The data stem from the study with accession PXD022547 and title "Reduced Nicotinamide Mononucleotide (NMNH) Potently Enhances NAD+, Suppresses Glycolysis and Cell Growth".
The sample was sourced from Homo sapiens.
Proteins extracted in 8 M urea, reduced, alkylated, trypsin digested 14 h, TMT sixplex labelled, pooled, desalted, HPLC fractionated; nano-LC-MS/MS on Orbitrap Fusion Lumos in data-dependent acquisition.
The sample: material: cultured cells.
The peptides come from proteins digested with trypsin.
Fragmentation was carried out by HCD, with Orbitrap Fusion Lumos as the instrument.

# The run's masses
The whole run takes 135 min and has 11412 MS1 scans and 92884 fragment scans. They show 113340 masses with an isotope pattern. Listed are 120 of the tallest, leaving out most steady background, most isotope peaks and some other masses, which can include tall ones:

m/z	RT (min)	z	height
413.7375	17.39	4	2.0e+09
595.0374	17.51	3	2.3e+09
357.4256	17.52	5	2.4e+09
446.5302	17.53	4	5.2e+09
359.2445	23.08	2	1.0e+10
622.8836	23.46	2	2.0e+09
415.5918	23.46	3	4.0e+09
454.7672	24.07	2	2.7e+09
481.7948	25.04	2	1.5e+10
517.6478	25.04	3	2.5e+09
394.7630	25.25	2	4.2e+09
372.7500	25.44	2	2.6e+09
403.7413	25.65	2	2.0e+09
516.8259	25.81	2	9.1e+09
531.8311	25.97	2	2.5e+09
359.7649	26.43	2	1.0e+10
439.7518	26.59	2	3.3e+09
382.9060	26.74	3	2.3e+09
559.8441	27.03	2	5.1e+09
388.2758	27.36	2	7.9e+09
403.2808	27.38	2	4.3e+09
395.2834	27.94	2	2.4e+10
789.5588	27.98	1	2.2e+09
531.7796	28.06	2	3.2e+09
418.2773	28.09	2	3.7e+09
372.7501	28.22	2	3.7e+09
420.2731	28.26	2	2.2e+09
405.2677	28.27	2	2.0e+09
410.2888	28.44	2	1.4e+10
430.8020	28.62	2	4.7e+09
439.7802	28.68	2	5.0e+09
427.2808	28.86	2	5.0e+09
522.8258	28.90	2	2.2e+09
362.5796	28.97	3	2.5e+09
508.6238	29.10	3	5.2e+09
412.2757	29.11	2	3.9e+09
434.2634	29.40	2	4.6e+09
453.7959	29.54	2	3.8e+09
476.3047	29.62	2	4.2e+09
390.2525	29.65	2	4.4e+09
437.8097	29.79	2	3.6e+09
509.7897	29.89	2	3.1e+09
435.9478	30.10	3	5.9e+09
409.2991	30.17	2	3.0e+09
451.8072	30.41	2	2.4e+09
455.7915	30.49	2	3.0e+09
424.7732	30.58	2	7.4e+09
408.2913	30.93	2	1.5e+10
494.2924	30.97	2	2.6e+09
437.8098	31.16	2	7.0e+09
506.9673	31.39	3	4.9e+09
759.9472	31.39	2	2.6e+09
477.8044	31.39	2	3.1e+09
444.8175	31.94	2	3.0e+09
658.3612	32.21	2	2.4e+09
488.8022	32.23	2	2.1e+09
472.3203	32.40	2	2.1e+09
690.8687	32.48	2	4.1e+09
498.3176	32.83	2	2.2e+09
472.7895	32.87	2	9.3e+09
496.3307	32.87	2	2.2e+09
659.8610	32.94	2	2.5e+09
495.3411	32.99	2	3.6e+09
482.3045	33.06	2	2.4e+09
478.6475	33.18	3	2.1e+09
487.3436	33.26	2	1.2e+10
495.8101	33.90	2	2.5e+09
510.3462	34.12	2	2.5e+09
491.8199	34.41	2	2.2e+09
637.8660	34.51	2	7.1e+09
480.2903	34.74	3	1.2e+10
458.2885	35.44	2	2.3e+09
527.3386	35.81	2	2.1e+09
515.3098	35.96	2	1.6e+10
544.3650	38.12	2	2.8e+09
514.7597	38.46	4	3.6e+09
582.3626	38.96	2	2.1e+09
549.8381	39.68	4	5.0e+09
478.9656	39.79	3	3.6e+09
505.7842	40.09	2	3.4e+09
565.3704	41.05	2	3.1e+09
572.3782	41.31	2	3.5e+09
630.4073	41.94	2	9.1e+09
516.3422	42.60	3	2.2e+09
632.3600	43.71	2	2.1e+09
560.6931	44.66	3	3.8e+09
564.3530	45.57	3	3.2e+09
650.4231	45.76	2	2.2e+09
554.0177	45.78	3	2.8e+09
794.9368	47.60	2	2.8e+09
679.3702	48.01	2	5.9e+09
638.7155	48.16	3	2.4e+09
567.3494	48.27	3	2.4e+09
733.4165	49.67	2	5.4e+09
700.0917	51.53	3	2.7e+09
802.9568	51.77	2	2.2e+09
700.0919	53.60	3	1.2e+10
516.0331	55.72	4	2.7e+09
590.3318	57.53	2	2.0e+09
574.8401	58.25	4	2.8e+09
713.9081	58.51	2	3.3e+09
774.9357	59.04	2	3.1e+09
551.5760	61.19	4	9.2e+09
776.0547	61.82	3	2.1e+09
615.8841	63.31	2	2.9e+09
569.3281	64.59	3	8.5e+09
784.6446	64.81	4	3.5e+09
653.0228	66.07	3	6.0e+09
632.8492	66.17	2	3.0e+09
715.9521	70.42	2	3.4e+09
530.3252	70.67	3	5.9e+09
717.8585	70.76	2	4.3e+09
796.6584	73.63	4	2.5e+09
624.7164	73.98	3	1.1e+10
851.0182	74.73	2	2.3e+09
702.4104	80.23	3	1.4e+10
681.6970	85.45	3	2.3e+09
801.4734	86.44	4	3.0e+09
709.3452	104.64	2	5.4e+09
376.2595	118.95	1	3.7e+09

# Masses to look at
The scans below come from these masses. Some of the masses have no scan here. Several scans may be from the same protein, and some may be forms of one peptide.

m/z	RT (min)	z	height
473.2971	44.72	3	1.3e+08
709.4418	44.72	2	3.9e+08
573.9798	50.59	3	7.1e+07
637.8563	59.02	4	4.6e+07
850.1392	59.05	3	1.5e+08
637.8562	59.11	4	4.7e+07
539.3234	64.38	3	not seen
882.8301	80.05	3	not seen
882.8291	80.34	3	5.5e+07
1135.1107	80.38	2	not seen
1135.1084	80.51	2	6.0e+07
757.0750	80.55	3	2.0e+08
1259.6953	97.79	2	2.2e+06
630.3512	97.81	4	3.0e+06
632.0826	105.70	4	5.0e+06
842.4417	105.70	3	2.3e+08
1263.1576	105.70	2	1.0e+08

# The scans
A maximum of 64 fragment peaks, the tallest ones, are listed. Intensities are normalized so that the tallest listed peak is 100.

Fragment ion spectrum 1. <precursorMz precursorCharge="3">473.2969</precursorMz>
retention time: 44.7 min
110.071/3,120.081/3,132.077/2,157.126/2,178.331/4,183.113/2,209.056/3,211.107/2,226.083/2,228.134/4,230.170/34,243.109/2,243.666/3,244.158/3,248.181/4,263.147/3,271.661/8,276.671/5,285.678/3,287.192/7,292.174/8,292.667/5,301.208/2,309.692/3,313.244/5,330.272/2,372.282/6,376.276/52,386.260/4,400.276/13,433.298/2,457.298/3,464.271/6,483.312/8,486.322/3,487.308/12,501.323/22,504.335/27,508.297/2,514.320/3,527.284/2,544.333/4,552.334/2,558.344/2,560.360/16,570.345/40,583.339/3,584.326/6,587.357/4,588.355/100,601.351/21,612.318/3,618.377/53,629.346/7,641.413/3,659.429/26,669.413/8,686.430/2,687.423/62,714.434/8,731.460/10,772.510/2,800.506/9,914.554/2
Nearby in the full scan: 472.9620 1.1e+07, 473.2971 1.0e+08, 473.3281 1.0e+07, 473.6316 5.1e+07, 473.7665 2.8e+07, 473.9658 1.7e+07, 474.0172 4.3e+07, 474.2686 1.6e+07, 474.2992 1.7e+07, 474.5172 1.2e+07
Fragment assignments:
mz,ion
376.28,y1
504.34,y2
618.38,y3
309.69,y3++
731.46,y4
287.19,b1
400.28,b2
501.32,b3
588.36,b4
687.42,b5
800.51,b6
914.55,b7
486.32,y2-H2O
487.31,y2-NH3
244.16,y2-NH3++
601.35,y3-NH3
714.43,y4-NH3
483.31,b3-H2O
570.35,b4-H2O
669.41,b5-H2O
372.28,a2
560.36,a4
659.43,a5
772.51,a6
228.13,int IN
243.11,int NQ
230.17,tag ion
Rank 1: [+229.1629]-GLTSVINQK[+229.1629]
Match probability: 99%

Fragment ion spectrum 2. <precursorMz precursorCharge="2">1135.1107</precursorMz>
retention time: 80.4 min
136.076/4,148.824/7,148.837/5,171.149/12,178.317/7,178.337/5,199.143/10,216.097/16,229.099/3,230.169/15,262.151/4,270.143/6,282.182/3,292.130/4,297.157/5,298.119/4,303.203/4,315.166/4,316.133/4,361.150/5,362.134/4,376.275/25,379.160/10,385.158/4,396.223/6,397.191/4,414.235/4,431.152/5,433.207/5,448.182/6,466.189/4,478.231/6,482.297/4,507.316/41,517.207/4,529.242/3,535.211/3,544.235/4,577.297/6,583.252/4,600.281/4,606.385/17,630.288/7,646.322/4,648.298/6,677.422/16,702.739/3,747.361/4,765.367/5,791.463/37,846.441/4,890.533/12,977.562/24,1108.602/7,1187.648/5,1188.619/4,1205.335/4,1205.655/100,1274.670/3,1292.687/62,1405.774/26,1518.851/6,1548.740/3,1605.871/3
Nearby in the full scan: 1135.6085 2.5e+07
Fragment assignments:
mz,ion
376.28,y1
507.32,y2
606.39,y3
677.42,y4
791.46,y5
890.53,y6
977.56,y7
1108.60,y8
1205.66,y9
1292.69,y10
1405.77,y11
1518.85,y12
1605.87,y13
199.14,b2
414.24,b4
577.30,b5
1187.65,y9-H2O
1188.62,y9-NH3
396.22,b4-H2O
646.32,b6-H2O
846.44,b8-H2O
171.15,a2
216.10,int SQ
229.10,int PM
292.13,int QY
297.16,int VSQ-H2O
298.12,int SPM-H2O
315.17,int VSQ
316.13,int SPM
361.15,int SQY-H2O
379.16,int SQY
466.19,int SQYS
478.23,int VSQY
529.24,int PMSVN
600.28,int PMSVNA
136.08,imm. Y
230.17,tag ion
Rank 1: VVSQYSSLLSPMSVNAVMK[+229.1629]
Match probability: 99%

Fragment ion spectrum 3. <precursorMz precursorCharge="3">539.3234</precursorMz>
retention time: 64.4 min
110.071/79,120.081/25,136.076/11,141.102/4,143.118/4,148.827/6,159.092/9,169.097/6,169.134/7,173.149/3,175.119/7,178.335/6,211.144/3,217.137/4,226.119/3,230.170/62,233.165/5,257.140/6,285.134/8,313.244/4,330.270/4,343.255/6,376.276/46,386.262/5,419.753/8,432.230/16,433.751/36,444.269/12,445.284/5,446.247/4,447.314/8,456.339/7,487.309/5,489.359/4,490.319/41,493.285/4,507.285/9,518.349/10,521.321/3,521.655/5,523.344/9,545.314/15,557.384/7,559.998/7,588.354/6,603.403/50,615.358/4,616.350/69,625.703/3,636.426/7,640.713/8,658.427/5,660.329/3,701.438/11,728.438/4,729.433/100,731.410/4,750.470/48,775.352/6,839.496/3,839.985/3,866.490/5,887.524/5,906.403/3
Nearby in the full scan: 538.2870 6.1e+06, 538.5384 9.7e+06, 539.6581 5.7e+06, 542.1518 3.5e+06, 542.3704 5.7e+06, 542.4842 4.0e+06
Fragment assignments:
mz,ion
376.28,y1
490.32,y2
603.40,y3
750.47,y4
887.52,y5
444.27,y5++
432.23,b2
545.31,b3
616.35,b4
729.43,b5
866.49,b6
433.75,b6++
507.29,b7++
588.35,a4
701.44,a5
257.14,int HF-CO
285.13,int HF
110.07,imm. H
120.08,imm. F
230.17,tag ion
Rank 1: [+229.1629]-SDLALHFLNK[+229.1629]
Match probability: 99%

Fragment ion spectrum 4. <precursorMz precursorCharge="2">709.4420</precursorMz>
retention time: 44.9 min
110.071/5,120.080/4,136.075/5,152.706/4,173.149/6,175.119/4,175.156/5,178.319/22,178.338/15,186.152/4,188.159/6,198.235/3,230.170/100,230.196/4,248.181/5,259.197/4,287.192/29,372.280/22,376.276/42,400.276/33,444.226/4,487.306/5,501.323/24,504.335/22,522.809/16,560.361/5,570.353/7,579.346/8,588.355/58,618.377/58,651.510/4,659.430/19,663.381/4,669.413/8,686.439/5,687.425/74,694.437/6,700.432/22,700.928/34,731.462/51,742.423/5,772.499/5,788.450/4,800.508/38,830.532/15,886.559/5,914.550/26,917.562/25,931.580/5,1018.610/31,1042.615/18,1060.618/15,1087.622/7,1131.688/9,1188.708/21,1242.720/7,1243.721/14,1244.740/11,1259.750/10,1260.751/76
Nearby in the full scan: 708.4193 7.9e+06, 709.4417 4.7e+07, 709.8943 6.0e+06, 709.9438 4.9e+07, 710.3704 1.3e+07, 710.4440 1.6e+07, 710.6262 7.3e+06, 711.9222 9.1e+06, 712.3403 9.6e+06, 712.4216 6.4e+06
The same neutral mass as scan 1, at another charge and at about the same time. Recurring here: scan 1's b4, b5, b6, b7, y1, y2, y3 and y4.
Fragment assignments:
mz,ion
376.28,y1
504.34,y2
618.38,y3
731.46,y4
830.53,y5
917.56,y6
1018.61,y7
1131.69,y8
287.19,b1
400.28,b2
501.32,b3
588.36,b4
687.43,b5
800.51,b6
914.55,b7
1042.62,b8
487.31,y2-NH3
669.41,b5-H2O
259.20,a1
372.28,a2
560.36,a4
659.43,a5
886.56,a7
700.43,parent-H2O++
700.93,parent-NH3++
230.17,tag ion
Rank 1: [+229.1629]-GLTSVINQK[+229.1629]
Match probability: 99%

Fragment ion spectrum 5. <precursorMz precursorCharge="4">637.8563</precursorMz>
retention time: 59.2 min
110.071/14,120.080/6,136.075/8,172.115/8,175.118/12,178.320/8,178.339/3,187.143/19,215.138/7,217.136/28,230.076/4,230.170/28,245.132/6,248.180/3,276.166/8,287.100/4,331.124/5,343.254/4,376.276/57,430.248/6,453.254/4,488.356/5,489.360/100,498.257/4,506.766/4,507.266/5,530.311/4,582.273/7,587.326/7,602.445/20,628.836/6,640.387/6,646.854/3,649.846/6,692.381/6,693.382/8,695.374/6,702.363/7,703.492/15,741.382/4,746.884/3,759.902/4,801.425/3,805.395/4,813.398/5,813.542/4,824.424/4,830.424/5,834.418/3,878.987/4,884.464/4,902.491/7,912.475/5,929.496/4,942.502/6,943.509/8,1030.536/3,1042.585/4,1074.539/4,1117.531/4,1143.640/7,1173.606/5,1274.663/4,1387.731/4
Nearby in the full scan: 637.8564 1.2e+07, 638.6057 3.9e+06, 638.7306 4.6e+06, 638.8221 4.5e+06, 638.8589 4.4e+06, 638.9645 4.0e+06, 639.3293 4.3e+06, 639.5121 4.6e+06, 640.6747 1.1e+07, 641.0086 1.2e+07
Fragment assignments:
mz,ion
376.28,y1
489.36,y2
602.45,y3
703.49,y4
245.13,b2
902.49,b6
1074.54,b8
1173.61,b9
1274.66,b10
1387.73,b11
1030.54,b18++
813.54,y6-H2O
1143.64,y9-H2O
942.50,b7-NH3
628.84,b10-H2O++
217.14,a2
187.14,int TI-CO
215.14,int TI
230.08,int ND
287.10,int NDG
331.12,int TND
530.31,int DGK[+229.1629]
230.17,tag ion
Rank 1: MIQDGK[+229.1629]GDVTITNDGATILK[+229.1629]
Match probability: 99%

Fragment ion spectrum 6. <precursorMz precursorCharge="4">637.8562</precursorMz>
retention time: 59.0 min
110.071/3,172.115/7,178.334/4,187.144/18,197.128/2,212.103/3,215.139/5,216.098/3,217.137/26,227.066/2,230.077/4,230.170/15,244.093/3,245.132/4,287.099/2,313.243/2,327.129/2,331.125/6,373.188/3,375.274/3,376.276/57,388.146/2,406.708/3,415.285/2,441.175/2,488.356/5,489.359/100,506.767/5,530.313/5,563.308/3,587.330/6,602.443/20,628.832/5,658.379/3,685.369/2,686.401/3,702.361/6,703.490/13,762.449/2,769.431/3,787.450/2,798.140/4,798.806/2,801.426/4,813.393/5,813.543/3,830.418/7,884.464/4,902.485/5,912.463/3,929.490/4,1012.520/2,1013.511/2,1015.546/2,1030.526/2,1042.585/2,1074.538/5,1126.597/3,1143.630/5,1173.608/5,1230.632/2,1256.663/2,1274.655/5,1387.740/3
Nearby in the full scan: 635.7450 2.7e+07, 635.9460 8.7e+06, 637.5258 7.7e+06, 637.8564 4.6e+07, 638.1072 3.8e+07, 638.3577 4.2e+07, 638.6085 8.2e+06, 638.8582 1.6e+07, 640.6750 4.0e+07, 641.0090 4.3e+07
The same precursor as scan 5 and at about the same time. Recurring here: scan 5's b9, b10, b11, b18++, y1, y2, y3 and y4.
Fragment assignments:
mz,ion
376.28,y1
489.36,y2
602.44,y3
703.49,y4
245.13,b2
373.19,b3
902.49,b6
1074.54,b8
1173.61,b9
1274.66,b10
1387.74,b11
1030.53,b18++
813.54,y6-H2O
1143.63,y18-H2O++
1256.66,b10-H2O
628.83,b10-H2O++
685.37,b11-H2O++
217.14,a2
187.14,int TI-CO
197.13,int TI-H2O
215.14,int TI
216.10,int TN
230.08,int ND
244.09,int QD
287.10,int NDG
331.13,int TND
388.15,int TNDG
415.29,int GK[+229.1629]
530.31,int DGK[+229.1629]
587.33,int DGK[+229.1629]G
230.17,tag ion
Rank 1: MIQDGK[+229.1629]GDVTITNDGATILK[+229.1629]
Match probability: 99%

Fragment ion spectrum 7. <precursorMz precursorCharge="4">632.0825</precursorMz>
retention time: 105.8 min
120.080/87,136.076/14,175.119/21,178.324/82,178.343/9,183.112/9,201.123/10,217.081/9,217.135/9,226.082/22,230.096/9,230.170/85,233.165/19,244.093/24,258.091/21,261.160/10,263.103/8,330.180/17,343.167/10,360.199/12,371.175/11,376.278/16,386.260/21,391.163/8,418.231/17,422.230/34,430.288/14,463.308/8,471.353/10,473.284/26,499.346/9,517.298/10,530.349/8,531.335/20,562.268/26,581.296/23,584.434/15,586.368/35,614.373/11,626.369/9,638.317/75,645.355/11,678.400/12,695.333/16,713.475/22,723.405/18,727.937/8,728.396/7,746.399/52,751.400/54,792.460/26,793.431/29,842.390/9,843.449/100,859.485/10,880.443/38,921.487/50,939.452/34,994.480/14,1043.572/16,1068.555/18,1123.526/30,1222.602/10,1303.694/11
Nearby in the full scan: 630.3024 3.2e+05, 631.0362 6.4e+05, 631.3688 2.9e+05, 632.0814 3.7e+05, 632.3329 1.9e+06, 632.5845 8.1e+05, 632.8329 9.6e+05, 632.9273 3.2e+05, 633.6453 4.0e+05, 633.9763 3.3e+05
Fragment assignments:
mz,ion
175.12,y1
360.20,y3
473.28,y4
586.37,y5
746.40,y6
843.45,y7
422.23,y7++
1043.57,y9
418.23,b2
581.30,b3
638.32,b4
751.40,b5
880.44,b6
994.48,b7
1123.53,b8
1222.60,b9
343.17,y3-NH3
723.41,a5
183.11,int LS-H2O
201.12,int LS
226.08,int EN-H2O
230.10,int PC[+57.0215]-CO
233.17,int FL-CO
244.09,int EN
258.09,int PC[+57.0215]
261.16,int FL
371.18,int LPC[+57.0215]
120.08,imm. F
136.08,imm. Y
230.17,tag ion
Rank 1: [+229.1629]-GMYGIENEVFLSLPC[+57.0215]ILNAR
Match probability: 99%

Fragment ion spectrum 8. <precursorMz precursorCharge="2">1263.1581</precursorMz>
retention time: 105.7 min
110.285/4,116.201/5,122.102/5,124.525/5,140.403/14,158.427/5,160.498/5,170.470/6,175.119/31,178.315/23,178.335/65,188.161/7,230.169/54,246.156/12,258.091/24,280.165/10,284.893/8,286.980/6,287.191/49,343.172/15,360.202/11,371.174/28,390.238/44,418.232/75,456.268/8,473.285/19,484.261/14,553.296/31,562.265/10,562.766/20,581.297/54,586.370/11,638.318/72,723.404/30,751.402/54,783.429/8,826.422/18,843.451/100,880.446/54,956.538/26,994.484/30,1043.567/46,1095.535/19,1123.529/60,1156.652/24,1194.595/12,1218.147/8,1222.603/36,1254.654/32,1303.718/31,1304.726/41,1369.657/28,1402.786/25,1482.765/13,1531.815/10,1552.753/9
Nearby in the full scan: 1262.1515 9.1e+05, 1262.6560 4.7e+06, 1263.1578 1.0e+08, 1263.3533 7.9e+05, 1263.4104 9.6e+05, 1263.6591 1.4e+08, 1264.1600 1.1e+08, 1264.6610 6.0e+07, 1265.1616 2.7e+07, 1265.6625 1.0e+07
The same neutral mass as scan 7, in a different charge state and at about the same time. Shared peaks include that scan's b8, b9, y1, y3, y4, y5, y7 and y9.
Fragment assignments:
mz,ion
175.12,y1
246.16,y2
360.20,y3
473.29,y4
586.37,y5
843.45,y7
956.54,y8
1043.57,y9
1156.65,y10
1303.72,y11
1402.79,y12
1531.82,y13
287.19,b1
418.23,b2
581.30,b3
638.32,b4
751.40,b5
880.45,b6
994.48,b7
1123.53,b8
1222.60,b9
1369.66,b10
1482.77,b11
343.17,y3-NH3
826.42,y7-NH3
1552.75,b12-NH3
390.24,a2
553.30,a3
723.40,a5
1095.54,a8
1254.65,parent-NH3++
258.09,int PC[+57.0215]
371.17,int LPC[+57.0215]
484.26,int LPC[+57.0215]I
230.17,tag ion
1304.73,y11 13C
Rank 1: [+229.1629]-GMYGIENEVFLSLPC[+57.0215]ILNAR
Match probability: 99%

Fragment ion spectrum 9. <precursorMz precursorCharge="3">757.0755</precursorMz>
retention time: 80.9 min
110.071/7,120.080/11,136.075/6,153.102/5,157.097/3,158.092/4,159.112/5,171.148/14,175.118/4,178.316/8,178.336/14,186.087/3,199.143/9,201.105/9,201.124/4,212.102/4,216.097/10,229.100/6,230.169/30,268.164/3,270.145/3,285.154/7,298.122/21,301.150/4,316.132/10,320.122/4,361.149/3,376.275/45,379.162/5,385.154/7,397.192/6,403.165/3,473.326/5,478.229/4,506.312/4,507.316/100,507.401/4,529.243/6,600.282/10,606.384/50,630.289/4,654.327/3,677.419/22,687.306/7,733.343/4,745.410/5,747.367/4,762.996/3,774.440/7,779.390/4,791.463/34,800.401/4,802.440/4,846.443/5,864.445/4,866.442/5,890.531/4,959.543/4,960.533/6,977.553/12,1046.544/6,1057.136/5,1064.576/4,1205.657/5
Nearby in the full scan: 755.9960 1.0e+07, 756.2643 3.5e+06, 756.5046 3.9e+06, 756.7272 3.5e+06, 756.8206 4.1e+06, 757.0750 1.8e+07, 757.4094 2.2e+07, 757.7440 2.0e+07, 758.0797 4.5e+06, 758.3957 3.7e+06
The same neutral mass as scan 2, at another charge and at about the same time. The peaks in common include that scan's b2, y1, y2, y3, y4, y5, y6 and y9.
Fragment assignments:
mz,ion
376.28,y1
507.32,y2
606.38,y3
677.42,y4
791.46,y5
890.53,y6
1205.66,y9
199.14,b2
864.45,b8
774.44,y5-NH3
960.53,y7-NH3
268.16,b3-H2O
733.34,b7-H2O
1046.54,b10-H2O
171.15,a2
158.09,int NA-CO
186.09,int NA
201.11,int PM-CO
201.12,int SL
216.10,int SQ
229.10,int PM
285.15,int VNA
298.12,int SPM-H2O
301.15,int SVN
316.13,int SPM
361.15,int SQY-H2O
379.16,int SQY
403.17,int SPMS
478.23,int VSQY
529.24,int PMSVN
600.28,int PMSVNA
136.08,imm. Y
230.17,tag ion
Rank 1: VVSQYSSLLSPMSVNAVMK[+229.1629]
Match probability: 99%

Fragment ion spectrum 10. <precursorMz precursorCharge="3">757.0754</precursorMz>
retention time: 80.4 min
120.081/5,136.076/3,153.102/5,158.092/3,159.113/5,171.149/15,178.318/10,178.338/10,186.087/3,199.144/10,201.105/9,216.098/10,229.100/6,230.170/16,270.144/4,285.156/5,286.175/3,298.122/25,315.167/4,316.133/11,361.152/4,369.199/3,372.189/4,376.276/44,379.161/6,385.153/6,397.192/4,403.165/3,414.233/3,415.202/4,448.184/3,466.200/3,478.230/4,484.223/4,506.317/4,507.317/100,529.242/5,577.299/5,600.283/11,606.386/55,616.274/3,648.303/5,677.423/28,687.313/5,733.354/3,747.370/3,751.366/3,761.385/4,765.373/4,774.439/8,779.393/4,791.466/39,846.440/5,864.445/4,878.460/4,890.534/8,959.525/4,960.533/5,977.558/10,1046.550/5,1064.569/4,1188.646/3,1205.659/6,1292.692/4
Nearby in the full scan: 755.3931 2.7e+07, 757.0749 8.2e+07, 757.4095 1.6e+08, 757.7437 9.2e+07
The same precursor as scan 9 and at about the same time. Recurring here: that scan's b8, y1, y2, y3, y4, y5, y6 and y9.
Fragment assignments:
mz,ion
376.28,y1
507.32,y2
606.39,y3
677.42,y4
791.47,y5
890.53,y6
977.56,y7
1205.66,y9
1292.69,y10
199.14,b2
286.18,b3
414.23,b4
577.30,b5
751.37,b7
864.45,b8
1064.57,b10
774.44,y5-NH3
960.53,y7-NH3
733.35,b7-H2O
846.44,b8-H2O
959.53,b9-H2O
1046.55,b10-H2O
171.15,a2
158.09,int NA-CO
186.09,int NA
201.11,int PM-CO
216.10,int SQ
229.10,int PM
285.16,int VNA
298.12,int SPM-H2O
315.17,int VSQ
316.13,int SPM
361.15,int SQY-H2O
372.19,int SVNA
379.16,int SQY
403.17,int SPMS
415.20,int PMSV
478.23,int VSQY
529.24,int PMSVN
600.28,int PMSVNA
136.08,imm. Y
230.17,tag ion
Rank 1: VVSQYSSLLSPMSVNAVMK[+229.1629]
Match probability: 99%

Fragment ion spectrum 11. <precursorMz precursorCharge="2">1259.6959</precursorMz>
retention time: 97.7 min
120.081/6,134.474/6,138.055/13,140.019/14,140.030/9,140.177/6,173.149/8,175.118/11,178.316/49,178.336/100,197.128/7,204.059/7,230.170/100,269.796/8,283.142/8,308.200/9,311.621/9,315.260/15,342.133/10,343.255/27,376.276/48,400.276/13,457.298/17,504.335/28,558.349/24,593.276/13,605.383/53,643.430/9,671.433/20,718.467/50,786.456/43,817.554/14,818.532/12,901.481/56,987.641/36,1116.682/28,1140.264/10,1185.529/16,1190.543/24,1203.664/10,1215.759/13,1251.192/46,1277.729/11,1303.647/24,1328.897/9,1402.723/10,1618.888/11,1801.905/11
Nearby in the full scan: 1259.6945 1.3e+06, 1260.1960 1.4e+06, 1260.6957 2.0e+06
Fragment assignments:
mz,ion
376.28,y1
504.34,y2
605.38,y3
718.47,y4
987.64,y7
1116.68,y8
1215.76,y9
343.26,b1
400.28,b2
457.30,b3
558.35,b4
671.43,b5
786.46,b6
901.48,b7
1303.65,b10
1402.72,b11
315.26,a1
1251.19,parent-NH3++
230.17,tag ion
Rank 1: [+229.1629]-LGGTIDDC[+57.0215]ELVEGLVLTQK[+229.1629]
Match probability: 99%

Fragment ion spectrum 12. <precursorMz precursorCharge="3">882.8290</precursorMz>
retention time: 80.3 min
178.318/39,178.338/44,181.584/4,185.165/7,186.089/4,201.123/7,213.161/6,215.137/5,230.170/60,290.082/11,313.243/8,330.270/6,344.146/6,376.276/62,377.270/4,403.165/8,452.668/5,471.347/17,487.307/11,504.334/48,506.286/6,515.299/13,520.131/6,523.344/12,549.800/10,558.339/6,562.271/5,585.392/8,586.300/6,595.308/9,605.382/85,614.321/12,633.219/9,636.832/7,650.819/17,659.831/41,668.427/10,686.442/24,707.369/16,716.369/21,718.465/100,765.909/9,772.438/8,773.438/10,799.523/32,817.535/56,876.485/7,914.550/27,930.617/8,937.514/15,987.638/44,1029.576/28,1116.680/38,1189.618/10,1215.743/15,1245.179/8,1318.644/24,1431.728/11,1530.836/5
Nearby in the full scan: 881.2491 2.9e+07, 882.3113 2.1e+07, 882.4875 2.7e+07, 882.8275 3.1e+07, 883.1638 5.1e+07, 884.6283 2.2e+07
Compared with scan 11, this peptide measures about 128.09 Da heavier. The peaks in common include that scan's y1, y2, y3, y4, y7, y8 and y9. Shifted by that mass: that scan's b1 to 471.35 (b2 here), b3 to 585.39 (b4 here), b4 to 686.44 (b5 here), b5 to 799.52 (b6 here), b6 to 914.55 (b7 here).
Fragment assignments:
mz,ion
376.28,y1
504.33,y2
605.38,y3
718.47,y4
817.54,y5
930.62,y6
987.64,y7
1116.68,y8
1215.74,y9
471.35,b2
585.39,b4
686.44,b5
799.52,b6
914.55,b7
1029.58,b8
1189.62,b9
595.31,b9++
1318.64,b10
659.83,b10++
1431.73,b11
716.37,b11++
765.91,b12++
487.31,y2-NH3
668.43,b5-H2O
506.29,b8-H2O++
586.30,b9-H2O++
650.82,b10-H2O++
707.37,b11-H2O++
330.27,a1
185.17,int LV-CO
213.16,int LV
215.14,int TI
290.08,int C[+57.0215]E
344.15,int IDD
403.17,int C[+57.0215]EL
520.13,int DDC[+57.0215]E
230.17,tag ion
Rank 1: K[+229.1629]LGGTIDDC[+57.0215]ELVEGLVLTQK[+229.1629]
Match probability: 90%
Close rivals: [+229.1629]-KLGGTIDDC[+57.0215]ELVEGLVLTQK[+229.1629] (prob. 10%)

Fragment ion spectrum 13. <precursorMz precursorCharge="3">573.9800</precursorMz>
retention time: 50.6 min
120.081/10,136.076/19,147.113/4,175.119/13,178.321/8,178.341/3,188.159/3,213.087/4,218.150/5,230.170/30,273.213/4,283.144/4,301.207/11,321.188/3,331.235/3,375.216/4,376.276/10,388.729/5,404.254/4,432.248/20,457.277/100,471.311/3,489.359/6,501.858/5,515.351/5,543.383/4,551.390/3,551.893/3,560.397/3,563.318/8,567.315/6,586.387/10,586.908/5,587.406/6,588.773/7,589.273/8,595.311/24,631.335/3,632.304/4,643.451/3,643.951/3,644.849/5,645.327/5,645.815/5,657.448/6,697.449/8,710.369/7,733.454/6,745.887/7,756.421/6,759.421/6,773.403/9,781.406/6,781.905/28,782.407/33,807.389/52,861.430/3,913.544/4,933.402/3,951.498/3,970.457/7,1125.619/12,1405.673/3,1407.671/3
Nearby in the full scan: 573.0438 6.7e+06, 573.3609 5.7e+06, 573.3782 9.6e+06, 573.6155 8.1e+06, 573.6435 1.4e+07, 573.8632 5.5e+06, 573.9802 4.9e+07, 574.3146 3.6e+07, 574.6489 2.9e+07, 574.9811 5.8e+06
Fragment assignments:
mz,ion
175.12,y1
913.54,y5
457.28,y5++
1125.62,y7
563.32,y7++
644.85,y8++
710.37,y9++
301.21,b1
432.25,b2
595.31,b3
807.39,b5
970.46,b6
515.35,y2-NH3
586.39,y3-NH3
733.45,y4-NH3
273.21,a1
404.25,a2
567.32,a3
213.09,int PD
120.08,imm. F
136.08,imm. Y
230.17,tag ion
Rank 1: [+229.1629]-AMYPDYFAK[+229.1629]R
Match probability: 99%

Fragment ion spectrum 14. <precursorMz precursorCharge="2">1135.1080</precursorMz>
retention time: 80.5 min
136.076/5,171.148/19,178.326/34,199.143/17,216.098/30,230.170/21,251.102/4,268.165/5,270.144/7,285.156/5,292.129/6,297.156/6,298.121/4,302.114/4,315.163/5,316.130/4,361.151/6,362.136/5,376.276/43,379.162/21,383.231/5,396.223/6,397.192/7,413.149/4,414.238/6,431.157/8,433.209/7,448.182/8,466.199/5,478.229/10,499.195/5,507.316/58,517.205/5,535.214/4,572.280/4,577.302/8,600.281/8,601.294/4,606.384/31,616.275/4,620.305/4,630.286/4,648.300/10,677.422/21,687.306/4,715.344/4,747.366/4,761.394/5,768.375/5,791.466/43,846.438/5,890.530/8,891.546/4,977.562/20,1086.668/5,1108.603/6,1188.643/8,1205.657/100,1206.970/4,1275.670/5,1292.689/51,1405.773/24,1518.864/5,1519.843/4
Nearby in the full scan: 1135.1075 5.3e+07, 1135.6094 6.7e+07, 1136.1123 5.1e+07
The same neutral mass as scan 10, in a different charge state and at about the same time. Recurring here: scan 10's y2, y3, y4, y5, y6, y7, y9 and y10.
Fragment assignments:
mz,ion
376.28,y1
507.32,y2
606.38,y3
677.42,y4
791.47,y5
890.53,y6
977.56,y7
1108.60,y8
1205.66,y9
1292.69,y10
1405.77,y11
1518.86,y12
199.14,b2
414.24,b4
577.30,b5
1188.64,y9-NH3
1275.67,y10-NH3
268.17,b3-H2O
396.22,b4-H2O
846.44,b8-H2O
171.15,a2
216.10,int SQ
251.10,int YS
285.16,int VNA
292.13,int QY
297.16,int VSQ-H2O
298.12,int SPM-H2O
315.16,int VSQ
316.13,int SPM
361.15,int SQY-H2O
379.16,int SQY
478.23,int VSQY
600.28,int PMSVNA
136.08,imm. Y
230.17,tag ion
Rank 1: VVSQYSSLLSPMSVNAVMK[+229.1629]
Match probability: 99%

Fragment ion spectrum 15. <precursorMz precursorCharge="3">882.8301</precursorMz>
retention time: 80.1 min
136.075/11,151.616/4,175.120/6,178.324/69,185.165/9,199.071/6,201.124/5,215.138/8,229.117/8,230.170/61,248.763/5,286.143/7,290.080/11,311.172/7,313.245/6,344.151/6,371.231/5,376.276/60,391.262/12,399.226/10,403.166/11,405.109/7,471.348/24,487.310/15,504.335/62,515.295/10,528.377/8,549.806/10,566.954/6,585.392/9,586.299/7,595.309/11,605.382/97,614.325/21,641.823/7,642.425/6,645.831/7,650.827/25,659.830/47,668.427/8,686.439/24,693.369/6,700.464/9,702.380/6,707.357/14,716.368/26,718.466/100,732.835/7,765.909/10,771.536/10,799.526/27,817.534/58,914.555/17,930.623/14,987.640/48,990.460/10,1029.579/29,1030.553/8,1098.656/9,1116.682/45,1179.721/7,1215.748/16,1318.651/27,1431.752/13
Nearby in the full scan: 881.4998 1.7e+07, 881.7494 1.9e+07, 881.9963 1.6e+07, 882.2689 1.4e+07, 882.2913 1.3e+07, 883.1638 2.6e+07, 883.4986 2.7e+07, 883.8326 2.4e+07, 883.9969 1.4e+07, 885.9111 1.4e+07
Same precursor as scan 12 and at about the same time. The peaks in common include that scan's y2, y3, y4, y5, y6, y7, y8 and y9.
Fragment assignments:
mz,ion
376.28,y1
504.34,y2
605.38,y3
718.47,y4
817.53,y5
930.62,y6
987.64,y7
1116.68,y8
1215.75,y9
471.35,b2
528.38,b3
585.39,b4
686.44,b5
799.53,b6
914.56,b7
1029.58,b8
515.30,b8++
595.31,b9++
1318.65,b10
659.83,b10++
716.37,b11++
765.91,b12++
487.31,y2-NH3
668.43,b5-H2O
391.26,b6-H2O++
586.30,b9-H2O++
650.83,b10-H2O++
201.12,int ID-CO
215.14,int TI
229.12,int ID
286.14,int VEG
290.08,int C[+57.0215]E
399.23,int LVEG
403.17,int C[+57.0215]EL
405.11,int DC[+57.0215]E
230.17,tag ion
Rank 1: K[+229.1629]LGGTIDDC[+57.0215]ELVEGLVLTQK[+229.1629]
Match probability: 95%

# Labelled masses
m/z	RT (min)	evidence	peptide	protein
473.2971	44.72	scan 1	[+229.1629]-GLTSVINQK[+229.1629]	LDHB
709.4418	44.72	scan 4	[+229.1629]-GLTSVINQK[+229.1629]	LDHB
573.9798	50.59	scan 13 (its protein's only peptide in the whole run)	[+229.1629]-AMYPDYFAK[+229.1629]R	NDUFB9 (rests on one peptide)
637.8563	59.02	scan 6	MIQDGK[+229.1629]GDVTITNDGATILK[+229.1629]	CCT4
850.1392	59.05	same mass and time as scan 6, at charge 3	MIQDGK[+229.1629]GDVTITNDGATILK[+229.1629]	CCT4
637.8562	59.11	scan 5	MIQDGK[+229.1629]GDVTITNDGATILK[+229.1629]	CCT4
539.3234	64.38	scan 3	[+229.1629]-SDLALHFLNK[+229.1629]	CCT4
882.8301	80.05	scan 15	K[+229.1629]LGGTIDDC[+57.0215]ELVEGLVLTQK[+229.1629]	CCT4
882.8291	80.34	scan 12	K[+229.1629]LGGTIDDC[+57.0215]ELVEGLVLTQK[+229.1629] (site uncertain)	CCT4
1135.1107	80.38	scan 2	VVSQYSSLLSPMSVNAVMK[+229.1629]	CCT4
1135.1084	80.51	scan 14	VVSQYSSLLSPMSVNAVMK[+229.1629]	CCT4
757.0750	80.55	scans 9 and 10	VVSQYSSLLSPMSVNAVMK[+229.1629]	CCT4
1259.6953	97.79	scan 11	[+229.1629]-LGGTIDDC[+57.0215]ELVEGLVLTQK[+229.1629]	CCT4
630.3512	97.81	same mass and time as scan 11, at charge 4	[+229.1629]-LGGTIDDC[+57.0215]ELVEGLVLTQK[+229.1629]	CCT4
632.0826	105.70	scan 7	[+229.1629]-GMYGIENEVFLSLPC[+57.0215]ILNAR	LDHB
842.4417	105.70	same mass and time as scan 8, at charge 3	[+229.1629]-GMYGIENEVFLSLPC[+57.0215]ILNAR	LDHB
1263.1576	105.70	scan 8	[+229.1629]-GMYGIENEVFLSLPC[+57.0215]ILNAR	LDHB

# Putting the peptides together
- Scans 1, 4, 7 and 8: 2 peptides of L-lactate dehydrogenase B chain (LDHB, P07195). These scans cover residues 280-308 of its 334 residues.
- Scans 2, 3, 5, 6, 9, 10, 11, 12, 14 and 15: 5 peptides of T-complex protein 1 subunit delta (CCT4, P50991). These scans cover residues 60-79, 175-193, 213-232 and 310-319 of its 539 residues.